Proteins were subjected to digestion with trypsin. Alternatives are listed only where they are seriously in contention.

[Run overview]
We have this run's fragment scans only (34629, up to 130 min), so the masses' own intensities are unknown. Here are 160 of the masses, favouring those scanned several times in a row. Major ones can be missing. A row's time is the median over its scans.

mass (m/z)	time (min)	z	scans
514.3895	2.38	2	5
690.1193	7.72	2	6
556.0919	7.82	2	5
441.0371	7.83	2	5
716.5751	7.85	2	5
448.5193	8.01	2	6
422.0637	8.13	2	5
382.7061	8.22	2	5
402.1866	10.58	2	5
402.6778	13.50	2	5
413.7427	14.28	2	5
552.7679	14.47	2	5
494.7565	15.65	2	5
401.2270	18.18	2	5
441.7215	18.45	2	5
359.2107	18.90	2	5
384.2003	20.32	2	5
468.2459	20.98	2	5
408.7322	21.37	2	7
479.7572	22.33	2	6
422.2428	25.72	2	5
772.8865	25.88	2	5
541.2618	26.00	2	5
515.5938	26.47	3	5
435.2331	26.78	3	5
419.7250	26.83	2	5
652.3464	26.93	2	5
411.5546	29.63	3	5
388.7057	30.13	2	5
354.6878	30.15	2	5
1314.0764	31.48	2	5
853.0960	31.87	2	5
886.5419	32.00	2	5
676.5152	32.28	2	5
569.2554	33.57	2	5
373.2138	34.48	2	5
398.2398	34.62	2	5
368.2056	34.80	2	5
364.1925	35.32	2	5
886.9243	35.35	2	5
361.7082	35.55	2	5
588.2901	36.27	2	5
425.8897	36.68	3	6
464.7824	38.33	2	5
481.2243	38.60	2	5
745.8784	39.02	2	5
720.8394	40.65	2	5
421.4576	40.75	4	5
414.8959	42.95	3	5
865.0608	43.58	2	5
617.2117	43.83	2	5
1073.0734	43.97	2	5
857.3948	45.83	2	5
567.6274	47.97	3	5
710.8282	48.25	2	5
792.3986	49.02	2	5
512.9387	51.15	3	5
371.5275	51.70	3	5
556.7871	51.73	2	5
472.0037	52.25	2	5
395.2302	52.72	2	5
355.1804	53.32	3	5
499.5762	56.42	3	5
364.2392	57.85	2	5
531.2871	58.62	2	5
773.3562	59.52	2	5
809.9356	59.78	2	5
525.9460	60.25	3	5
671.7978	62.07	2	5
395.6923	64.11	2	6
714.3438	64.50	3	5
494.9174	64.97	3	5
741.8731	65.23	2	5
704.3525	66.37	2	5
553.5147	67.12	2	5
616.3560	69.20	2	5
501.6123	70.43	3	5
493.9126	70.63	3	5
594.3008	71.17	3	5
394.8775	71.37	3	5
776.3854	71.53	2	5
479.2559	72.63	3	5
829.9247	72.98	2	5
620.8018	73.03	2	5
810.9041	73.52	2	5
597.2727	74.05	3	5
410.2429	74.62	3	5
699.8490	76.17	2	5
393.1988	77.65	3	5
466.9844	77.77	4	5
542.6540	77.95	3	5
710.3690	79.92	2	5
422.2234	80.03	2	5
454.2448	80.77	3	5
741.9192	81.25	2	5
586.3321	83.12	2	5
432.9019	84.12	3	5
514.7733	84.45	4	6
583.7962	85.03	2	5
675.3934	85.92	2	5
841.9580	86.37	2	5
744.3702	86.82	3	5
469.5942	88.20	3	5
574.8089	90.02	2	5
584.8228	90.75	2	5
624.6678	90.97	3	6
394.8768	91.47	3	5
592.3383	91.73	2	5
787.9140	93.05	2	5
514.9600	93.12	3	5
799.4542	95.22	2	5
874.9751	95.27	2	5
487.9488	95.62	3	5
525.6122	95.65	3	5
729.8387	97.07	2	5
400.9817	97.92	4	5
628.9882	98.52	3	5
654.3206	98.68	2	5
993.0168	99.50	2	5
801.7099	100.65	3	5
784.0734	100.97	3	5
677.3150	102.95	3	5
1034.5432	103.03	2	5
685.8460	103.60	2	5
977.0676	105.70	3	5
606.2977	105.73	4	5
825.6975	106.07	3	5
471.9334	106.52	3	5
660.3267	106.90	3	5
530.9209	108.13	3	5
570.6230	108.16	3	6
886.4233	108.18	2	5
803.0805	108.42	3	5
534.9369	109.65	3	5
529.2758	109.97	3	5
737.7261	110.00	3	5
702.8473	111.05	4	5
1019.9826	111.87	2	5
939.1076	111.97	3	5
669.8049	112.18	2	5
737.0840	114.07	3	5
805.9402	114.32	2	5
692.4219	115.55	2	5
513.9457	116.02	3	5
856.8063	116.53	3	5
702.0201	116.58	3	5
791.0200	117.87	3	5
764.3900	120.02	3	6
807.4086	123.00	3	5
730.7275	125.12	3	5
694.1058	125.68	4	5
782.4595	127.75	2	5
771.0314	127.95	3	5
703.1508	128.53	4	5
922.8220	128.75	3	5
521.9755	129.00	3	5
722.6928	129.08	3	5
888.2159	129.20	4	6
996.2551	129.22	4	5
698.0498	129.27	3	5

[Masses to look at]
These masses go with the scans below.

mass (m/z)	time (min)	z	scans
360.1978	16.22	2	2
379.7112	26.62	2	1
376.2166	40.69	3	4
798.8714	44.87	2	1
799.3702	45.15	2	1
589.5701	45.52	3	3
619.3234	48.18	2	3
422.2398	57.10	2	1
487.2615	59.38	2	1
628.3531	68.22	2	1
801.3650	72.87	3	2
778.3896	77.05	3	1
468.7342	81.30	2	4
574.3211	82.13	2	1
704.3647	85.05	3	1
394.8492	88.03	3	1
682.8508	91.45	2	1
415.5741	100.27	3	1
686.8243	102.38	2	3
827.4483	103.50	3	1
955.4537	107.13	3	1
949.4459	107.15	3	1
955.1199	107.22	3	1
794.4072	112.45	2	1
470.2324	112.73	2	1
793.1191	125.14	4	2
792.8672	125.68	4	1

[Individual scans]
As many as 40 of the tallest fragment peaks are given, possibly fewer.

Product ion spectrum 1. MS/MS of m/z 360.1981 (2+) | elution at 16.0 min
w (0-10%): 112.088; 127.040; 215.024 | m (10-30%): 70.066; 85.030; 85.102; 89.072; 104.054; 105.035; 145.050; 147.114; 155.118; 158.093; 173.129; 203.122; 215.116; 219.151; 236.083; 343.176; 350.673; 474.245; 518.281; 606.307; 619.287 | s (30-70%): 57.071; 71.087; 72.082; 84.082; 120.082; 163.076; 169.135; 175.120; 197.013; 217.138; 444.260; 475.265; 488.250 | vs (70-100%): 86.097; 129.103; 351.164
Proposed sequence: IMASAAR (0.98)
Peak identities: {"immonium L/I": 86.097, "y5": 475.265, "y1": 175.120, "a2": 217.138, "y6": 606.307, "y1-NH3": 158.093, "b5": 474.245, "immonium M": 104.054, "immonium R-NH3": 112.088}

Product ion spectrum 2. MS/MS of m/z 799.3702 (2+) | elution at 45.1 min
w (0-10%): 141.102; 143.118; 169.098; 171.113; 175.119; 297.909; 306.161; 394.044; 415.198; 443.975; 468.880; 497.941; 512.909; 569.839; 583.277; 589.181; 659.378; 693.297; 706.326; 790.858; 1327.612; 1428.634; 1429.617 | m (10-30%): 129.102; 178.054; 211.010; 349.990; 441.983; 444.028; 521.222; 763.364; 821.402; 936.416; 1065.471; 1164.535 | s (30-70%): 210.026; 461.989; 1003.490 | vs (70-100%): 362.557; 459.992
Proposed sequence: APTYVEDKNSGEMR isolated at M+1 (0.99)
Peak identities: {"y9": 1065.471, "y10": 1164.535, "y8": 936.416, "y13++": 763.364, "y7": 821.402, "y6": 693.297, "y1": 175.119, "b2": 169.098, "b4-H2O": 415.198, "y12": 1428.634, "y2": 306.161, "y11": 1327.612, "a2": 141.102}

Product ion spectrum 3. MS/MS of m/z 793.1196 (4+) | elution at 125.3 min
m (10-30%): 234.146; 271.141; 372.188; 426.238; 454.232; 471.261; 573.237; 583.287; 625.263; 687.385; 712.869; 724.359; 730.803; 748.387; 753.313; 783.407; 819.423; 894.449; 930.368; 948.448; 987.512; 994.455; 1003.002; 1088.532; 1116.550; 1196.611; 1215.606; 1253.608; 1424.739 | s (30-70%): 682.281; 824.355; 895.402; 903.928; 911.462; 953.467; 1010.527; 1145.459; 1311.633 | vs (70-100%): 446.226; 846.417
Proposed sequence: SQGEFDHGTGELSDAAAALDWVQSLHPDSK isolated at M+1 (0.90)
Peak identities: {"y16-NH3++": 846.417, "y4": 446.226, "y17-NH3++": 903.928, "y11": 1311.633, "y8": 911.462, "y9": 1010.527, "b11": 1145.459, "y2": 234.146, "y10": 1196.611, "y7": 783.407, "y5": 583.287, "y8-NH3": 894.449, "b14++": 730.803, "y12": 1424.739, "y13++": 748.387, "b11++": 573.237, "y15++": 819.423, "y12++": 712.869}

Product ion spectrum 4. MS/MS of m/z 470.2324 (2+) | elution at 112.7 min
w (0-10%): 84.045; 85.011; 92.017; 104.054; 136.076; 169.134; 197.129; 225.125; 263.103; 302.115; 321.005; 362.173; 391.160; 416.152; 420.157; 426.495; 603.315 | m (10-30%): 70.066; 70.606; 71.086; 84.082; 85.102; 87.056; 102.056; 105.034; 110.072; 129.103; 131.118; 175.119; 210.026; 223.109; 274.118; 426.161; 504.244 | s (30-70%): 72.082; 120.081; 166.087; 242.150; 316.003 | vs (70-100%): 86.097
Proposed sequence: LQFDVNGF (0.80)
Peak identities: {"immonium L/I": 86.097, "immonium F": 120.081, "immonium V": 72.082, "y1": 166.087, "b2": 242.150, "y2": 223.109, "immonium N": 87.056, "b4": 504.244, "immonium Q-NH3": 84.045, "b2-NH3": 225.125, "internal-QFD": 391.160, "internal-FD": 263.103, "internal-FDV": 362.173, "b5": 603.315}

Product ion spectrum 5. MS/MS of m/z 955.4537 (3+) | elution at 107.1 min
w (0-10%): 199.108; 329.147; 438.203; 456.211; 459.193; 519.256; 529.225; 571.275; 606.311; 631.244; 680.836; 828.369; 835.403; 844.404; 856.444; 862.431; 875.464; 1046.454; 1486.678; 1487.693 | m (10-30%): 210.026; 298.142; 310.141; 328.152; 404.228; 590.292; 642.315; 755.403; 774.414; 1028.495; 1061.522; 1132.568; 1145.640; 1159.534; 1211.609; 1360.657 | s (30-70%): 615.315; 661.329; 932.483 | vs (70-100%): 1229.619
Proposed sequence: IAEQEALTGDM[Oxidation]PTEMPAEGTLAADTQR isolated at M+2 (0.80) / IAEQEALTGDMPTEM[Oxidation]PAEGTLAADTQR isolated at M+2 (0.10)
These differ only in where the modification sits.
Peak identities (top candidate): {"y12": 1229.619, "y12++": 615.315, "y6": 661.329, "y9": 932.483, "y5": 590.292, "y7": 774.414, "b10": 1028.495, "internal-PTE": 328.152, "b7": 755.403, "internal-PAE": 298.142, "internal-PTE-H2O": 310.141, "y10": 1061.522, "b6": 642.315, "y13": 1360.657, "y3": 404.228, "y11": 1132.568, "y12-H2O": 1211.609, "b8": 856.444, "y8": 875.464, "y12-H2O++": 606.311, "y13++": 680.836, "y16++": 844.404, "y4": 519.256, "b5": 571.275, "internal-PTEM": 459.193, "y16-H2O++": 835.403, "internal-AEQ": 329.147, "internal-PAEGT": 456.211, "internal-PT": 199.108}

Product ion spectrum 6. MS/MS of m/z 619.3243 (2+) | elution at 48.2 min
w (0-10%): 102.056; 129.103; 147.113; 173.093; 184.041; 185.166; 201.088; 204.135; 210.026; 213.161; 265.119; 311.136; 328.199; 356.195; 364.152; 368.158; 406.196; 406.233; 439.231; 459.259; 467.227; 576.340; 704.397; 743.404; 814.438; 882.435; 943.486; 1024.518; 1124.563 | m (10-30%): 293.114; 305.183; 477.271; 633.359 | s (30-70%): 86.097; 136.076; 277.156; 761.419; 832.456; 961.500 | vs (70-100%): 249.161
Proposed sequence: LYEAGAGVATTGK (0.99)
Peak identities: {"a2": 249.161, "immonium Y": 136.076, "b2": 277.156, "y11": 961.500, "y10": 832.456, "y9": 761.419, "immonium L/I": 86.097, "y7": 633.359, "y5": 477.271, "internal-YE": 293.114, "y3": 305.183, "y4": 406.233, "y8": 704.397, "y11-H2O": 943.486, "b3": 406.196, "y12": 1124.563, "internal-YE-CO": 265.119, "internal-YEA": 364.152, "y2": 204.135, "y6": 576.340, "y1-H2O": 129.103, "y1": 147.113, "internal-EA": 201.088, "internal-AT": 173.093, "immonium E": 102.056, "y10-H2O": 814.438, "y9-H2O": 743.404, "y5-H2O": 459.259}

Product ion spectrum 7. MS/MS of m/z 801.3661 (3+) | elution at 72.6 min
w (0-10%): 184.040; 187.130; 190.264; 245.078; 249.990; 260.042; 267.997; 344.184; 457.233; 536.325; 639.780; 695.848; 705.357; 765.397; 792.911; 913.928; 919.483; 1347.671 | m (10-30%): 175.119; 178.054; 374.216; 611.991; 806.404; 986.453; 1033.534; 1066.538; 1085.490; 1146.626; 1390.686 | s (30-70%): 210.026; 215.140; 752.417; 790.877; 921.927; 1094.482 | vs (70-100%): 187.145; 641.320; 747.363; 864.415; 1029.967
Proposed sequence: TLESEDFSPDGGPARPGEADQAR (0.90)
Peak identities: {"a2": 187.145, "y15++": 747.363, "y20++": 1029.967, "y13++": 641.320, "y17++": 864.415, "y16++": 790.877, "y21++": 1094.482, "b2": 215.140, "b18++": 921.927, "y19++": 986.453, "y3": 374.216, "y1": 175.119, "y21-H2O++": 1085.490, "b3": 344.184, "internal-ED": 245.078}

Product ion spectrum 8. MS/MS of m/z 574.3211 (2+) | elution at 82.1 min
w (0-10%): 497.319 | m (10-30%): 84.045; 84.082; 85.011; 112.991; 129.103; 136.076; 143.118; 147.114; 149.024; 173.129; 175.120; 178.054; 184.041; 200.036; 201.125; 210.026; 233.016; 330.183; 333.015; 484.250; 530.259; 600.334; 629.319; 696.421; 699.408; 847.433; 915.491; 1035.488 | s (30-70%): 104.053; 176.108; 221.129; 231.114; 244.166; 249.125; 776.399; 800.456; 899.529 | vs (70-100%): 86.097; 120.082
Proposed sequence: FTVTVQDLPK (0.99)
Peak identities: {"immonium F": 120.082, "immonium L/I": 86.097, "a2": 221.129, "y7": 800.456, "y2": 244.166, "b2-H2O": 231.114, "y8": 899.529, "b2": 249.125, "internal-TV-CO": 173.129, "internal-TV": 201.125, "y1-H2O": 129.103, "y6": 699.408, "b3-H2O": 330.183, "y1": 147.114, "immonium K-NH3": 84.082, "immonium Q-NH3": 84.045, "y5": 600.334}

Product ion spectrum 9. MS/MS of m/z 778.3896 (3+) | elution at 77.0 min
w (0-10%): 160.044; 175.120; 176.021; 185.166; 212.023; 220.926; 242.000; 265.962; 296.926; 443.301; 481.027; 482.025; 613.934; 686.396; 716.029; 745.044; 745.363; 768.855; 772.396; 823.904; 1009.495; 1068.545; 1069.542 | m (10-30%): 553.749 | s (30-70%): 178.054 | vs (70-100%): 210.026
Proposed sequence: unknown

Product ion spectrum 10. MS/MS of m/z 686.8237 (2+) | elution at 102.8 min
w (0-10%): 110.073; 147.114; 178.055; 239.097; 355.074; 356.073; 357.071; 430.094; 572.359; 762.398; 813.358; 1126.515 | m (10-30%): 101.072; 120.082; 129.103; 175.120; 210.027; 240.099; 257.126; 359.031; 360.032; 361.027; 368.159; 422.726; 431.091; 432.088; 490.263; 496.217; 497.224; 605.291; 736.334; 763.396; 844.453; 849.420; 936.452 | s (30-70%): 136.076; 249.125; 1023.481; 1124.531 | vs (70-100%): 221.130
Proposed sequence: TFTSSLMDSIDR (0.99)
Peak identities: {"a2": 221.130, "y10": 1124.531, "b2": 249.125, "y9": 1023.481, "y6": 736.334, "y8": 936.452, "y1": 175.120, "immonium F": 120.082, "y4": 490.263, "y5": 605.291, "y7": 849.420}

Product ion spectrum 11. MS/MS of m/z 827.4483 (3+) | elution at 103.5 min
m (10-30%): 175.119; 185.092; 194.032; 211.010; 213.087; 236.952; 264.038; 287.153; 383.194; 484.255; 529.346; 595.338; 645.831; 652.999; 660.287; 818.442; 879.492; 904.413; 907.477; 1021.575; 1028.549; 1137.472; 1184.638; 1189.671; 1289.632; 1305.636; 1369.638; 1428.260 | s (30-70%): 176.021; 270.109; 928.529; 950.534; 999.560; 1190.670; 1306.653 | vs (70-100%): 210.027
Proposed sequence: no confident match

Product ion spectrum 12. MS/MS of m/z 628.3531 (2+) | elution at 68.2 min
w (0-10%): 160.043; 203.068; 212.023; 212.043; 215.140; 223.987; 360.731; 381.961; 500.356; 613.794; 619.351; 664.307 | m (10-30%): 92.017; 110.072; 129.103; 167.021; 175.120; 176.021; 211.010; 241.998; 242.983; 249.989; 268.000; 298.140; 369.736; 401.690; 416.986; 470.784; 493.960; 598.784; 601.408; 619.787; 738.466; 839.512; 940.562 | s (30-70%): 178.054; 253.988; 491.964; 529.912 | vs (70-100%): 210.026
Proposed sequence: DSITTHTIVLR (0.99)
Peak identities: {"y8": 940.562, "y7": 839.512, "y6": 738.466, "y1": 175.120, "y5": 601.408, "y8++": 470.784, "y6++": 369.736, "immonium H": 110.072, "b3-H2O": 298.140, "b2": 203.068, "parent-H2O++": 619.351, "y4": 500.356, "y6-H2O++": 360.731}

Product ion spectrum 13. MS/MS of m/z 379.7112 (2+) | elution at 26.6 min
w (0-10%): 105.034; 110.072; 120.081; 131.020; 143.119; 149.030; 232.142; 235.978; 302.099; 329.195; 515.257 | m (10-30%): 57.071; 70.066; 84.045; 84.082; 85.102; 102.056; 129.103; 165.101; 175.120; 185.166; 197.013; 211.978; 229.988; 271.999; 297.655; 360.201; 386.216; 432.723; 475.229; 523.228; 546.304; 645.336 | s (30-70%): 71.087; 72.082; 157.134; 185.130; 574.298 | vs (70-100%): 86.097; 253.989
Proposed sequence: LAVDGGAR (0.90)
Peak identities: {"immonium L/I": 86.097, "immonium V": 72.082, "a2": 157.134, "b2": 185.130, "y6": 574.298, "y5": 475.229, "y4": 360.201, "y1": 175.120, "y7": 645.336}

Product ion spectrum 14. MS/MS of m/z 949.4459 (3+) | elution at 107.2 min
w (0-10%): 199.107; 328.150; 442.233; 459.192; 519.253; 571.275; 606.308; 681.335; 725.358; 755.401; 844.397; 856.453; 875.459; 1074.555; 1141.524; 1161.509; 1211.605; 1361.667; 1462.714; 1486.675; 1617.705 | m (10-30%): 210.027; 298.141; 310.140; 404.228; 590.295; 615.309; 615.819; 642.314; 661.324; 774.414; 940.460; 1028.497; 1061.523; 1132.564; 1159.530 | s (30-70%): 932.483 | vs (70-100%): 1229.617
Proposed sequence: IAEQEALTGDMPTEMPAEGTLAADTQR (0.99)
Peak identities: {"y12": 1229.617, "y9": 932.483, "y6": 661.324, "y5": 590.295, "y12++": 615.309, "internal-PAE": 298.141, "y7": 774.414, "y3": 404.228, "b6": 642.314, "b10": 1028.497, "y10": 1061.523, "y11": 1132.564, "b11": 1159.530, "internal-PTE-H2O": 310.140, "internal-PTE": 328.150, "y4": 519.253, "y12-H2O": 1211.605, "internal-MPTE": 459.192, "y12-H2O++": 606.308, "y8": 875.459, "b15": 1617.705, "b7": 755.401, "b14": 1486.675, "b11-H2O": 1141.524, "b8": 856.453, "b5": 571.275, "y16++": 844.397, "internal-PT": 199.107, "b4": 442.233}

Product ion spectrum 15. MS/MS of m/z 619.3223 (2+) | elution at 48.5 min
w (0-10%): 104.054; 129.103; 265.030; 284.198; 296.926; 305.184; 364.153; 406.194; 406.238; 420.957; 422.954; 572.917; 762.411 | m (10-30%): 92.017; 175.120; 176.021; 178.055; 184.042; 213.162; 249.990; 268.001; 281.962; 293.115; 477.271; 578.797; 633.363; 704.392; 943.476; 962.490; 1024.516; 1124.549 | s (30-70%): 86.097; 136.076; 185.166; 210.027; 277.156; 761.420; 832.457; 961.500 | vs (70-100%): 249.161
The same precursor as scan 6 and at about the same time. Shared peaks include that scan's y4, y5, y7, y8, y9, y10, y11 and y12.
Proposed sequence: LYEAGAGVATTGK (0.99)
Peak identities: {"a2": 249.161, "immonium L/I": 86.097, "immonium Y": 136.076, "y11": 961.500, "b2": 277.156, "y9": 761.420, "y10": 832.457, "y5": 477.271, "y7": 633.363, "internal-YE": 293.115, "y8": 704.392, "y12": 1124.549, "y11-H2O": 943.476, "b3": 406.194, "y3": 305.184, "y1-H2O": 129.103, "y4": 406.238, "internal-YEA": 364.153}

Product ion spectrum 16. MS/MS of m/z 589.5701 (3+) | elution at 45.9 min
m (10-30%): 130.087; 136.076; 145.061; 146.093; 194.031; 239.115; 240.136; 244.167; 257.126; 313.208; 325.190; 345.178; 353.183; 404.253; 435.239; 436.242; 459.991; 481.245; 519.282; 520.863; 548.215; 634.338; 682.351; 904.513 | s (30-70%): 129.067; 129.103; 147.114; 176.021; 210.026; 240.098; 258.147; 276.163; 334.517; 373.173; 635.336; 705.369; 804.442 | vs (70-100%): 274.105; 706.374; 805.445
Proposed sequence: no peptide assigned

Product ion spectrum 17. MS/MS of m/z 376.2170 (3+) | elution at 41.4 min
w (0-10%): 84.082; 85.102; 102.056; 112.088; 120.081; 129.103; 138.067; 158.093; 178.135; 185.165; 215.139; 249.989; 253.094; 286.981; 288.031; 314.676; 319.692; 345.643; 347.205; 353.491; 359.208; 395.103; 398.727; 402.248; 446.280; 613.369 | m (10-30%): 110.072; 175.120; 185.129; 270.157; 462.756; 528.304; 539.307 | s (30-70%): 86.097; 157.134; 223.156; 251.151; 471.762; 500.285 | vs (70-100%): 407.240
Proposed sequence: ALEPNRVTAR (0.99)
Peak identities: {"y7++": 407.240, "y8++": 471.762, "a2": 157.134, "immonium L/I": 86.097, "y8-H2O++": 462.756, "y1": 175.120, "b2": 185.129, "y9++": 528.304, "y7-NH3++": 398.727, "y3": 347.205, "immonium E": 102.056, "immonium R-NH3": 112.088, "y1-NH3": 158.093}

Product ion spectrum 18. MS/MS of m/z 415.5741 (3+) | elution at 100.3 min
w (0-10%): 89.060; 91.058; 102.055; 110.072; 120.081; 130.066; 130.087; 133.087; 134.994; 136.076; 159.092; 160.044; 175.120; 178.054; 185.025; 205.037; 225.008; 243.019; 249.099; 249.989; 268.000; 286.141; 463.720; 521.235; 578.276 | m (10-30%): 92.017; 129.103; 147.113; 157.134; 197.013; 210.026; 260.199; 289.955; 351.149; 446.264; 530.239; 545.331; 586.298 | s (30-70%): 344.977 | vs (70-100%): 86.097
Proposed sequence: KAAEWLVADLK isolated at M+1 (0.99)
Peak identities: {"immonium L/I": 86.097, "y1-H2O": 129.103, "y2": 260.199, "y1": 147.113, "y4": 446.264, "y5": 545.331, "b5": 586.298, "y1-NH3": 130.087, "immonium W": 159.092, "internal-VAD": 286.141, "immonium E": 102.055}

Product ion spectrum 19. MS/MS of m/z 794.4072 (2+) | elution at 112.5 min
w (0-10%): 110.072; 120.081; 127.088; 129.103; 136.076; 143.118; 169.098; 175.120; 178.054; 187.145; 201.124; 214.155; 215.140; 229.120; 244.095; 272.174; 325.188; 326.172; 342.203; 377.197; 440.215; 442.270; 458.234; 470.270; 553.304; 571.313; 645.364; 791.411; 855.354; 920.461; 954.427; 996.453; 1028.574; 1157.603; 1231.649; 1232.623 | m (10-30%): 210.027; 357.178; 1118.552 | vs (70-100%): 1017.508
Proposed sequence: LDQLTPETLAEAMR (0.99)
Peak identities: {"y9": 1017.508, "y10": 1118.552, "b3": 357.178, "y1": 175.120, "internal-DQ": 244.095, "y11": 1231.649, "internal-LT": 215.140, "y7": 791.411, "b5": 571.313, "y8": 920.461, "b4": 470.270, "b2": 229.120, "a2": 201.124, "b5-H2O": 553.304, "a4": 442.270, "y3": 377.197, "internal-LT-CO": 187.145}

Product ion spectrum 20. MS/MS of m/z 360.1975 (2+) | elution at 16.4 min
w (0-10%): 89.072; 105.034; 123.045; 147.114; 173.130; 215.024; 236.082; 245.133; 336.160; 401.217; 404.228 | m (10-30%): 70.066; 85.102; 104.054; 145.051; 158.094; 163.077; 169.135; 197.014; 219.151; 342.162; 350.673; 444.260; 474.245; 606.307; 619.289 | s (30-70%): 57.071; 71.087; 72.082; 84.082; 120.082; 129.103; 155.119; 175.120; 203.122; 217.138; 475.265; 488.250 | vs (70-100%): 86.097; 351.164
Same precursor as scan 1 and at about the same time. Recurring here: that scan's b5, y1, y5 and y6.
Proposed sequence: IMASAAR (0.99)
Peak identities: {"immonium L/I": 86.097, "y5": 475.265, "a2": 217.138, "y1": 175.120, "y6": 606.307, "b5": 474.245, "y1-NH3": 158.094, "immonium M": 104.054, "b2": 245.133, "y4": 404.228}

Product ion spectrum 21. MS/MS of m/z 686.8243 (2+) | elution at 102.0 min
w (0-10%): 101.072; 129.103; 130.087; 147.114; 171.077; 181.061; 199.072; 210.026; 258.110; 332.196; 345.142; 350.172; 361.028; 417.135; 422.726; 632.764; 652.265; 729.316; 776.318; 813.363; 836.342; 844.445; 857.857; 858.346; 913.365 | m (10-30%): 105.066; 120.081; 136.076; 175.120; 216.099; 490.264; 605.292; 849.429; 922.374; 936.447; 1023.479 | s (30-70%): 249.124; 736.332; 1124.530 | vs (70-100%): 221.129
Same precursor as scan 10. The peaks in common include scan 10's b2, y1, y4, y5, y6, y8, y9 and y10.
Proposed sequence: TFTSSLMDSIDR (0.99)
Peak identities: {"a2": 221.129, "y10": 1124.530, "b2": 249.124, "y6": 736.332, "y9": 1023.479, "y4": 490.264, "y8": 936.447, "y1": 175.120, "y5": 605.292, "immonium F": 120.081, "b3": 350.172}

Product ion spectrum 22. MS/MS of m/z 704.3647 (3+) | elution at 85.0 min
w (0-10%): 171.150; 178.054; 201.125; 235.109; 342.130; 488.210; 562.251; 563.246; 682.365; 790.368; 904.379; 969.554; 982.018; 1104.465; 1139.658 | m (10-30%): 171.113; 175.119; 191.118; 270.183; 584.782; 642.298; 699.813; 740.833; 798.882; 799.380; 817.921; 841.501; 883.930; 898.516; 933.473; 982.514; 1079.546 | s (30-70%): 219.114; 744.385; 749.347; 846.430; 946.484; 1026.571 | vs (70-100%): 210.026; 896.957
Proposed sequence: no confident match
A peptide near this m/z would explain some peaks: VAVIGAGPSGLAQLR, 2+, precursor 704.92. Ions: b2 171.113, y1 175.119, b3 270.183, y9 898.516, y10 969.554, y11 1026.571, y12 1139.658

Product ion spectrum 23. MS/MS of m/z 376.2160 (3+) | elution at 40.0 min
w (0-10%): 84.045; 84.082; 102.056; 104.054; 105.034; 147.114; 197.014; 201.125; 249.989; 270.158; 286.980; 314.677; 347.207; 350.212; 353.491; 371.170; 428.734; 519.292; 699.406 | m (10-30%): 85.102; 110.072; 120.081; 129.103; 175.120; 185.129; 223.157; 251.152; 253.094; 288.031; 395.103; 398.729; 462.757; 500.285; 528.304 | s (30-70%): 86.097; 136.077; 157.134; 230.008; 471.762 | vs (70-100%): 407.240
The same precursor as scan 17. The peaks in common include that scan's b2, y1, y3, y7++, y8++ and y9++.
Proposed sequence: ALEPNRVTAR (0.99)
Peak identities: {"y7++": 407.240, "y8++": 471.762, "a2": 157.134, "immonium L/I": 86.097, "y1": 175.120, "y8-H2O++": 462.757, "b2": 185.129, "y9++": 528.304, "y7-NH3++": 398.729, "immonium E": 102.056, "y3": 347.207, "immonium E-H2O": 84.045, "internal-VT": 201.125}

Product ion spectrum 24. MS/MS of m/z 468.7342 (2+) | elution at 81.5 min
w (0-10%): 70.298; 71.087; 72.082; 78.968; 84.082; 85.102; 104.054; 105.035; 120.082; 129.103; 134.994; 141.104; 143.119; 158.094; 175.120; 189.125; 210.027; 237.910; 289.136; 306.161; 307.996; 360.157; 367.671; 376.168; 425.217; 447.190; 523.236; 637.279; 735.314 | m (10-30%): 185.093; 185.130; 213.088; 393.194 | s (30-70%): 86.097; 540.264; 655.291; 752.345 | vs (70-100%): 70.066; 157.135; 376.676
Proposed sequence: ALPDFSMR (0.99)
Peak identities: {"immonium P": 70.066, "y6++": 376.676, "a2": 157.135, "y4": 540.264, "y6": 752.345, "immonium L/I": 86.097, "y5": 655.291, "internal-PD": 213.088, "b2": 185.130, "internal-PD-CO": 185.093, "y3": 393.194, "y1": 175.120, "immonium F": 120.082, "y6-H2O++": 367.671, "internal-PDF": 360.157, "y2": 306.161, "y3-NH3": 376.168, "y6-NH3": 735.314, "y5-H2O": 637.279, "y4-NH3": 523.236, "y1-NH3": 158.094, "internal-PDFS": 447.190, "y2-NH3": 289.136, "immonium M": 104.054}

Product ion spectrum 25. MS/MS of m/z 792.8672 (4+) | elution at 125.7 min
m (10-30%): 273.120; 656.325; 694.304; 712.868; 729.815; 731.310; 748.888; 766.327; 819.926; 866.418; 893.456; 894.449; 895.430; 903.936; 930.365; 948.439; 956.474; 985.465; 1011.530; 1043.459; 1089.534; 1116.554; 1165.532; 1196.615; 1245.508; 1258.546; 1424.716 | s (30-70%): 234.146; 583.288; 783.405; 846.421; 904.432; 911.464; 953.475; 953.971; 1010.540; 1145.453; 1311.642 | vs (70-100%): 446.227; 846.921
Proposed sequence: SQGEFDHGTGELSDAAAALDWVQSLHPDSK (0.90)
Peak identities: {"y4": 446.227, "y11": 1311.642, "y8": 911.464, "y9": 1010.540, "b11": 1145.453, "y2": 234.146, "y5": 583.288, "y7": 783.405, "y17-NH3++ iso1": 904.432, "y10": 1196.615, "y12": 1424.716, "y17-NH3++": 903.936, "b15++": 766.327, "b12": 1258.546, "y8-H2O": 893.456, "y11++": 656.325, "y12++": 712.868, "b3": 273.120}

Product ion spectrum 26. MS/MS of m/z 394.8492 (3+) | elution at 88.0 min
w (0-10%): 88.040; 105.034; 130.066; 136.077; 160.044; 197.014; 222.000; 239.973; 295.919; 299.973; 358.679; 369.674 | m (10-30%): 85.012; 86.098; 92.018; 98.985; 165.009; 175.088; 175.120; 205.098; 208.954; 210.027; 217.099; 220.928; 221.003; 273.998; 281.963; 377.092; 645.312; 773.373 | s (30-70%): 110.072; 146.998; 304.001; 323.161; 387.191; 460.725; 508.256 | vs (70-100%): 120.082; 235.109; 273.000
Proposed sequence: DFFGAHGFER (0.99)
Peak identities: {"a2": 235.109, "immonium F": 120.082, "y5++": 323.161, "y4": 508.256, "immonium H": 110.072, "y8++": 460.725, "y7++": 387.191, "y1": 175.120, "y5": 645.312, "internal-FG": 205.098, "y7": 773.373, "y6++": 358.679, "a1": 88.040}

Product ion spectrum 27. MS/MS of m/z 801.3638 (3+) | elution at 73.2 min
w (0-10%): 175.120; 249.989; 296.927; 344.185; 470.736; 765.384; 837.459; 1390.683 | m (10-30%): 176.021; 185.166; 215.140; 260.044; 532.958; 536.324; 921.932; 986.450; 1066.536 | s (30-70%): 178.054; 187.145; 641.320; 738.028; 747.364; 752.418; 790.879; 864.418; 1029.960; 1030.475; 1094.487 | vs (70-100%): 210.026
Same precursor as scan 7. The peaks in common include that scan's y1, y13++, y15++, y16++, y17++, y19++, y20++ and y21++.
Proposed sequence: TLESEDFSPDGGPARPGEADQAR (0.90)
Peak identities: {"a2": 187.145, "y13++": 641.320, "y16++": 790.879, "y20++": 1029.960, "y15++": 747.364, "y17++": 864.418, "y21++": 1094.487, "y18++": 921.932, "b2": 215.140, "y19++": 986.450, "y1": 175.120, "b3": 344.185}

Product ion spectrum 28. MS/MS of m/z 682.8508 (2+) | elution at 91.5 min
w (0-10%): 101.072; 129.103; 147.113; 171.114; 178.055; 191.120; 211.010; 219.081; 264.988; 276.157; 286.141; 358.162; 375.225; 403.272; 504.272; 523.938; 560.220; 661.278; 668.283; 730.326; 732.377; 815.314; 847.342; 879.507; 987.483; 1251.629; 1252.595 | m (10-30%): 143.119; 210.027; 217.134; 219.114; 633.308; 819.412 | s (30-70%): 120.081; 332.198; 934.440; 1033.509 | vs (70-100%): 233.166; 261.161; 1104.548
Proposed sequence: LFAVDSVEEVEK (0.99)
Peak identities: {"a2": 233.166, "b2": 261.161, "y10": 1104.548, "y8": 934.440, "immonium F": 120.081, "b3": 332.198, "y9": 1033.509, "y7": 819.412, "internal-AV-CO": 143.119, "internal-FA": 219.114, "y5": 633.308, "y4": 504.272, "y3": 375.225, "y1-H2O": 129.103, "internal-AV": 171.114, "y1": 147.113, "y2": 276.157, "y6": 732.377, "internal-AVD": 286.141, "internal-VEE": 358.162, "internal-FA-CO": 191.120}

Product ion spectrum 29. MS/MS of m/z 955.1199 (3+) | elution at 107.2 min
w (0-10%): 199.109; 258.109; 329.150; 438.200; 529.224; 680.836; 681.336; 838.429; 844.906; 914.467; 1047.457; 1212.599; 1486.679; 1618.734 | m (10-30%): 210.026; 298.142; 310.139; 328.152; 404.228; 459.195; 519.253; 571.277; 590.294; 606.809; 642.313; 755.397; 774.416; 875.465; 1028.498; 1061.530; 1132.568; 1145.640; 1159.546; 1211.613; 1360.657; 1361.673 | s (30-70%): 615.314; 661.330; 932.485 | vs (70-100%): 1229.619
Proposed sequence: IAEQEALTGDM[Oxidation]PTEMPAEGTLAADTQR isolated at M+1 (0.60) / IAEQEALTGDMPTEM[Oxidation]PAEGTLAADTQR isolated at M+1 (0.20) / IAEQEALTGDMP[Oxidation]TEMPAEGTLAADTQR isolated at M+1 (0.10)
These differ only in where the modification sits.
Peak identities (top candidate): {"y12": 1229.619, "y6": 661.330, "y9": 932.485, "y12++": 615.314, "y5": 590.294, "b10": 1028.498, "y10": 1061.530, "internal-PTE": 328.152, "y3": 404.228, "y7": 774.416, "y4": 519.253, "internal-PTE-H2O": 310.139, "b6": 642.313, "b7": 755.397, "internal-PAE": 298.142, "y11": 1132.568, "y13": 1360.657, "y8": 875.465, "internal-PTEM": 459.195, "b5": 571.277, "y12-H2O": 1211.613, "y12-NH3": 1212.599, "internal-AEQ": 329.150, "y13++ iso1": 681.336, "internal-EQ": 258.109, "internal-PT": 199.109, "y13++": 680.836, "b8-H2O": 838.429, "y9-H2O": 914.467}

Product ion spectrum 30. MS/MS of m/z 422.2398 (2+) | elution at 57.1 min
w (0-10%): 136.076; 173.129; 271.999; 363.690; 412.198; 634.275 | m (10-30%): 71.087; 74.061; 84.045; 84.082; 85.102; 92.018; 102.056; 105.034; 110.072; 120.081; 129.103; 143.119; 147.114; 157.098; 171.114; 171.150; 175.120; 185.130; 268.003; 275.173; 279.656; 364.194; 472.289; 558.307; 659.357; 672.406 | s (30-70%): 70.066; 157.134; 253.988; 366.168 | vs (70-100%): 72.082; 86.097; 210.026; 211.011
Proposed sequence: ALTPWQK (0.95)
Peak identities: {"immonium L/I": 86.097, "a2": 157.134, "immonium P": 70.066, "b2": 185.130, "y4": 558.307, "y1-H2O": 129.103, "immonium Q-NH3": 84.045, "immonium K-NH3": 84.082, "immonium T": 74.061, "y5": 659.357, "y1": 147.114, "y4++": 279.656, "y2": 275.173, "internal-PWQ": 412.198}

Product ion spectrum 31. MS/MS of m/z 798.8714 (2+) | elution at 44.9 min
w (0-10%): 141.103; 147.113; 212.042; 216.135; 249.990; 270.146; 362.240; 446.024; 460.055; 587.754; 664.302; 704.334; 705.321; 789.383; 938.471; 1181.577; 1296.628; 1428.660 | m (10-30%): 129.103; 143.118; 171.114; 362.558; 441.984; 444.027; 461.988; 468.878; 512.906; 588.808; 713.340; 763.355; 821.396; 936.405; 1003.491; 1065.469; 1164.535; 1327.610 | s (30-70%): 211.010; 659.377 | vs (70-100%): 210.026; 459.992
Proposed sequence: APTYVEDKNSGEMR (0.99)
Peak identities: {"y9": 1065.469, "y13++": 763.355, "y10": 1164.535, "y11": 1327.610, "y7": 821.396, "y12": 1428.660, "a2": 141.103, "b3": 270.146, "y11++": 664.302}

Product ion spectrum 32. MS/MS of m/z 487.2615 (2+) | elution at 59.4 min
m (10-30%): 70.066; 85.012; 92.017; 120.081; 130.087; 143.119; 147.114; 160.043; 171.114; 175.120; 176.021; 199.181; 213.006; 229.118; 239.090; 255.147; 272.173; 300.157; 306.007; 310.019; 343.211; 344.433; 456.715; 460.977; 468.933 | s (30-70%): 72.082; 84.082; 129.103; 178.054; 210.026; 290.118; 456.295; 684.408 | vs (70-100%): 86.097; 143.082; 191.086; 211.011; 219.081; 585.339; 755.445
Proposed sequence: SMAVELAPR (0.99)
Peak identities: {"y7": 755.445, "a2": 191.086, "b2": 219.081, "immonium L/I": 86.097, "y5": 585.339, "b3": 290.118, "immonium V": 72.082, "y6": 684.408, "y4": 456.295, "internal-AV-CO": 143.119, "y3": 343.211, "y1": 175.120, "y2": 272.173, "y2-NH3": 255.147, "internal-AV": 171.114, "immonium P": 70.066, "internal-AVE": 300.157, "internal-VE": 229.118}

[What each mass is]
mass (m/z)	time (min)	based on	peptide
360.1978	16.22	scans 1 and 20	IMASAAR
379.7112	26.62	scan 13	LAVDGGAR
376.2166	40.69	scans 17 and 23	ALEPNRVTAR
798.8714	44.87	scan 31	APTYVEDKNSGEMR
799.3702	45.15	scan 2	APTYVEDKNSGEMR isolated at M+1
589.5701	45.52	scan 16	unknown
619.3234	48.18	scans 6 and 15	LYEAGAGVATTGK
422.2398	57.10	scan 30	ALTPWQK
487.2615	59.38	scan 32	SMAVELAPR
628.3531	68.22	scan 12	DSITTHTIVLR
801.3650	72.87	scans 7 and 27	TLESEDFSPDGGPARPGEADQAR
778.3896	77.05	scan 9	unknown
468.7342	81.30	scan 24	ALPDFSMR
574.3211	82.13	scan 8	FTVTVQDLPK
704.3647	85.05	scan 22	unknown
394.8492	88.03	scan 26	DFFGAHGFER
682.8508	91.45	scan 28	LFAVDSVEEVEK
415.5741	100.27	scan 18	KAAEWLVADLK isolated at M+1
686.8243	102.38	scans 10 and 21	TFTSSLMDSIDR
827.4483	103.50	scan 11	unknown
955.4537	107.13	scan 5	IAEQEALTGDM[Oxidation]PTEMPAEGTLAADTQR isolated at M+2 (site uncertain)
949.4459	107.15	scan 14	IAEQEALTGDMPTEMPAEGTLAADTQR
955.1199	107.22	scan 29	IAEQEALTGDM[Oxidation]PTEMPAEGTLAADTQR isolated at M+1 (site uncertain)
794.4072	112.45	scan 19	LDQLTPETLAEAMR
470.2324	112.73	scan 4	LQFDVNGF (uncertain)
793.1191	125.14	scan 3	SQGEFDHGTGELSDAAAALDWVQSLHPDSK isolated at M+1
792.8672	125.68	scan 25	SQGEFDHGTGELSDAAAALDWVQSLHPDSK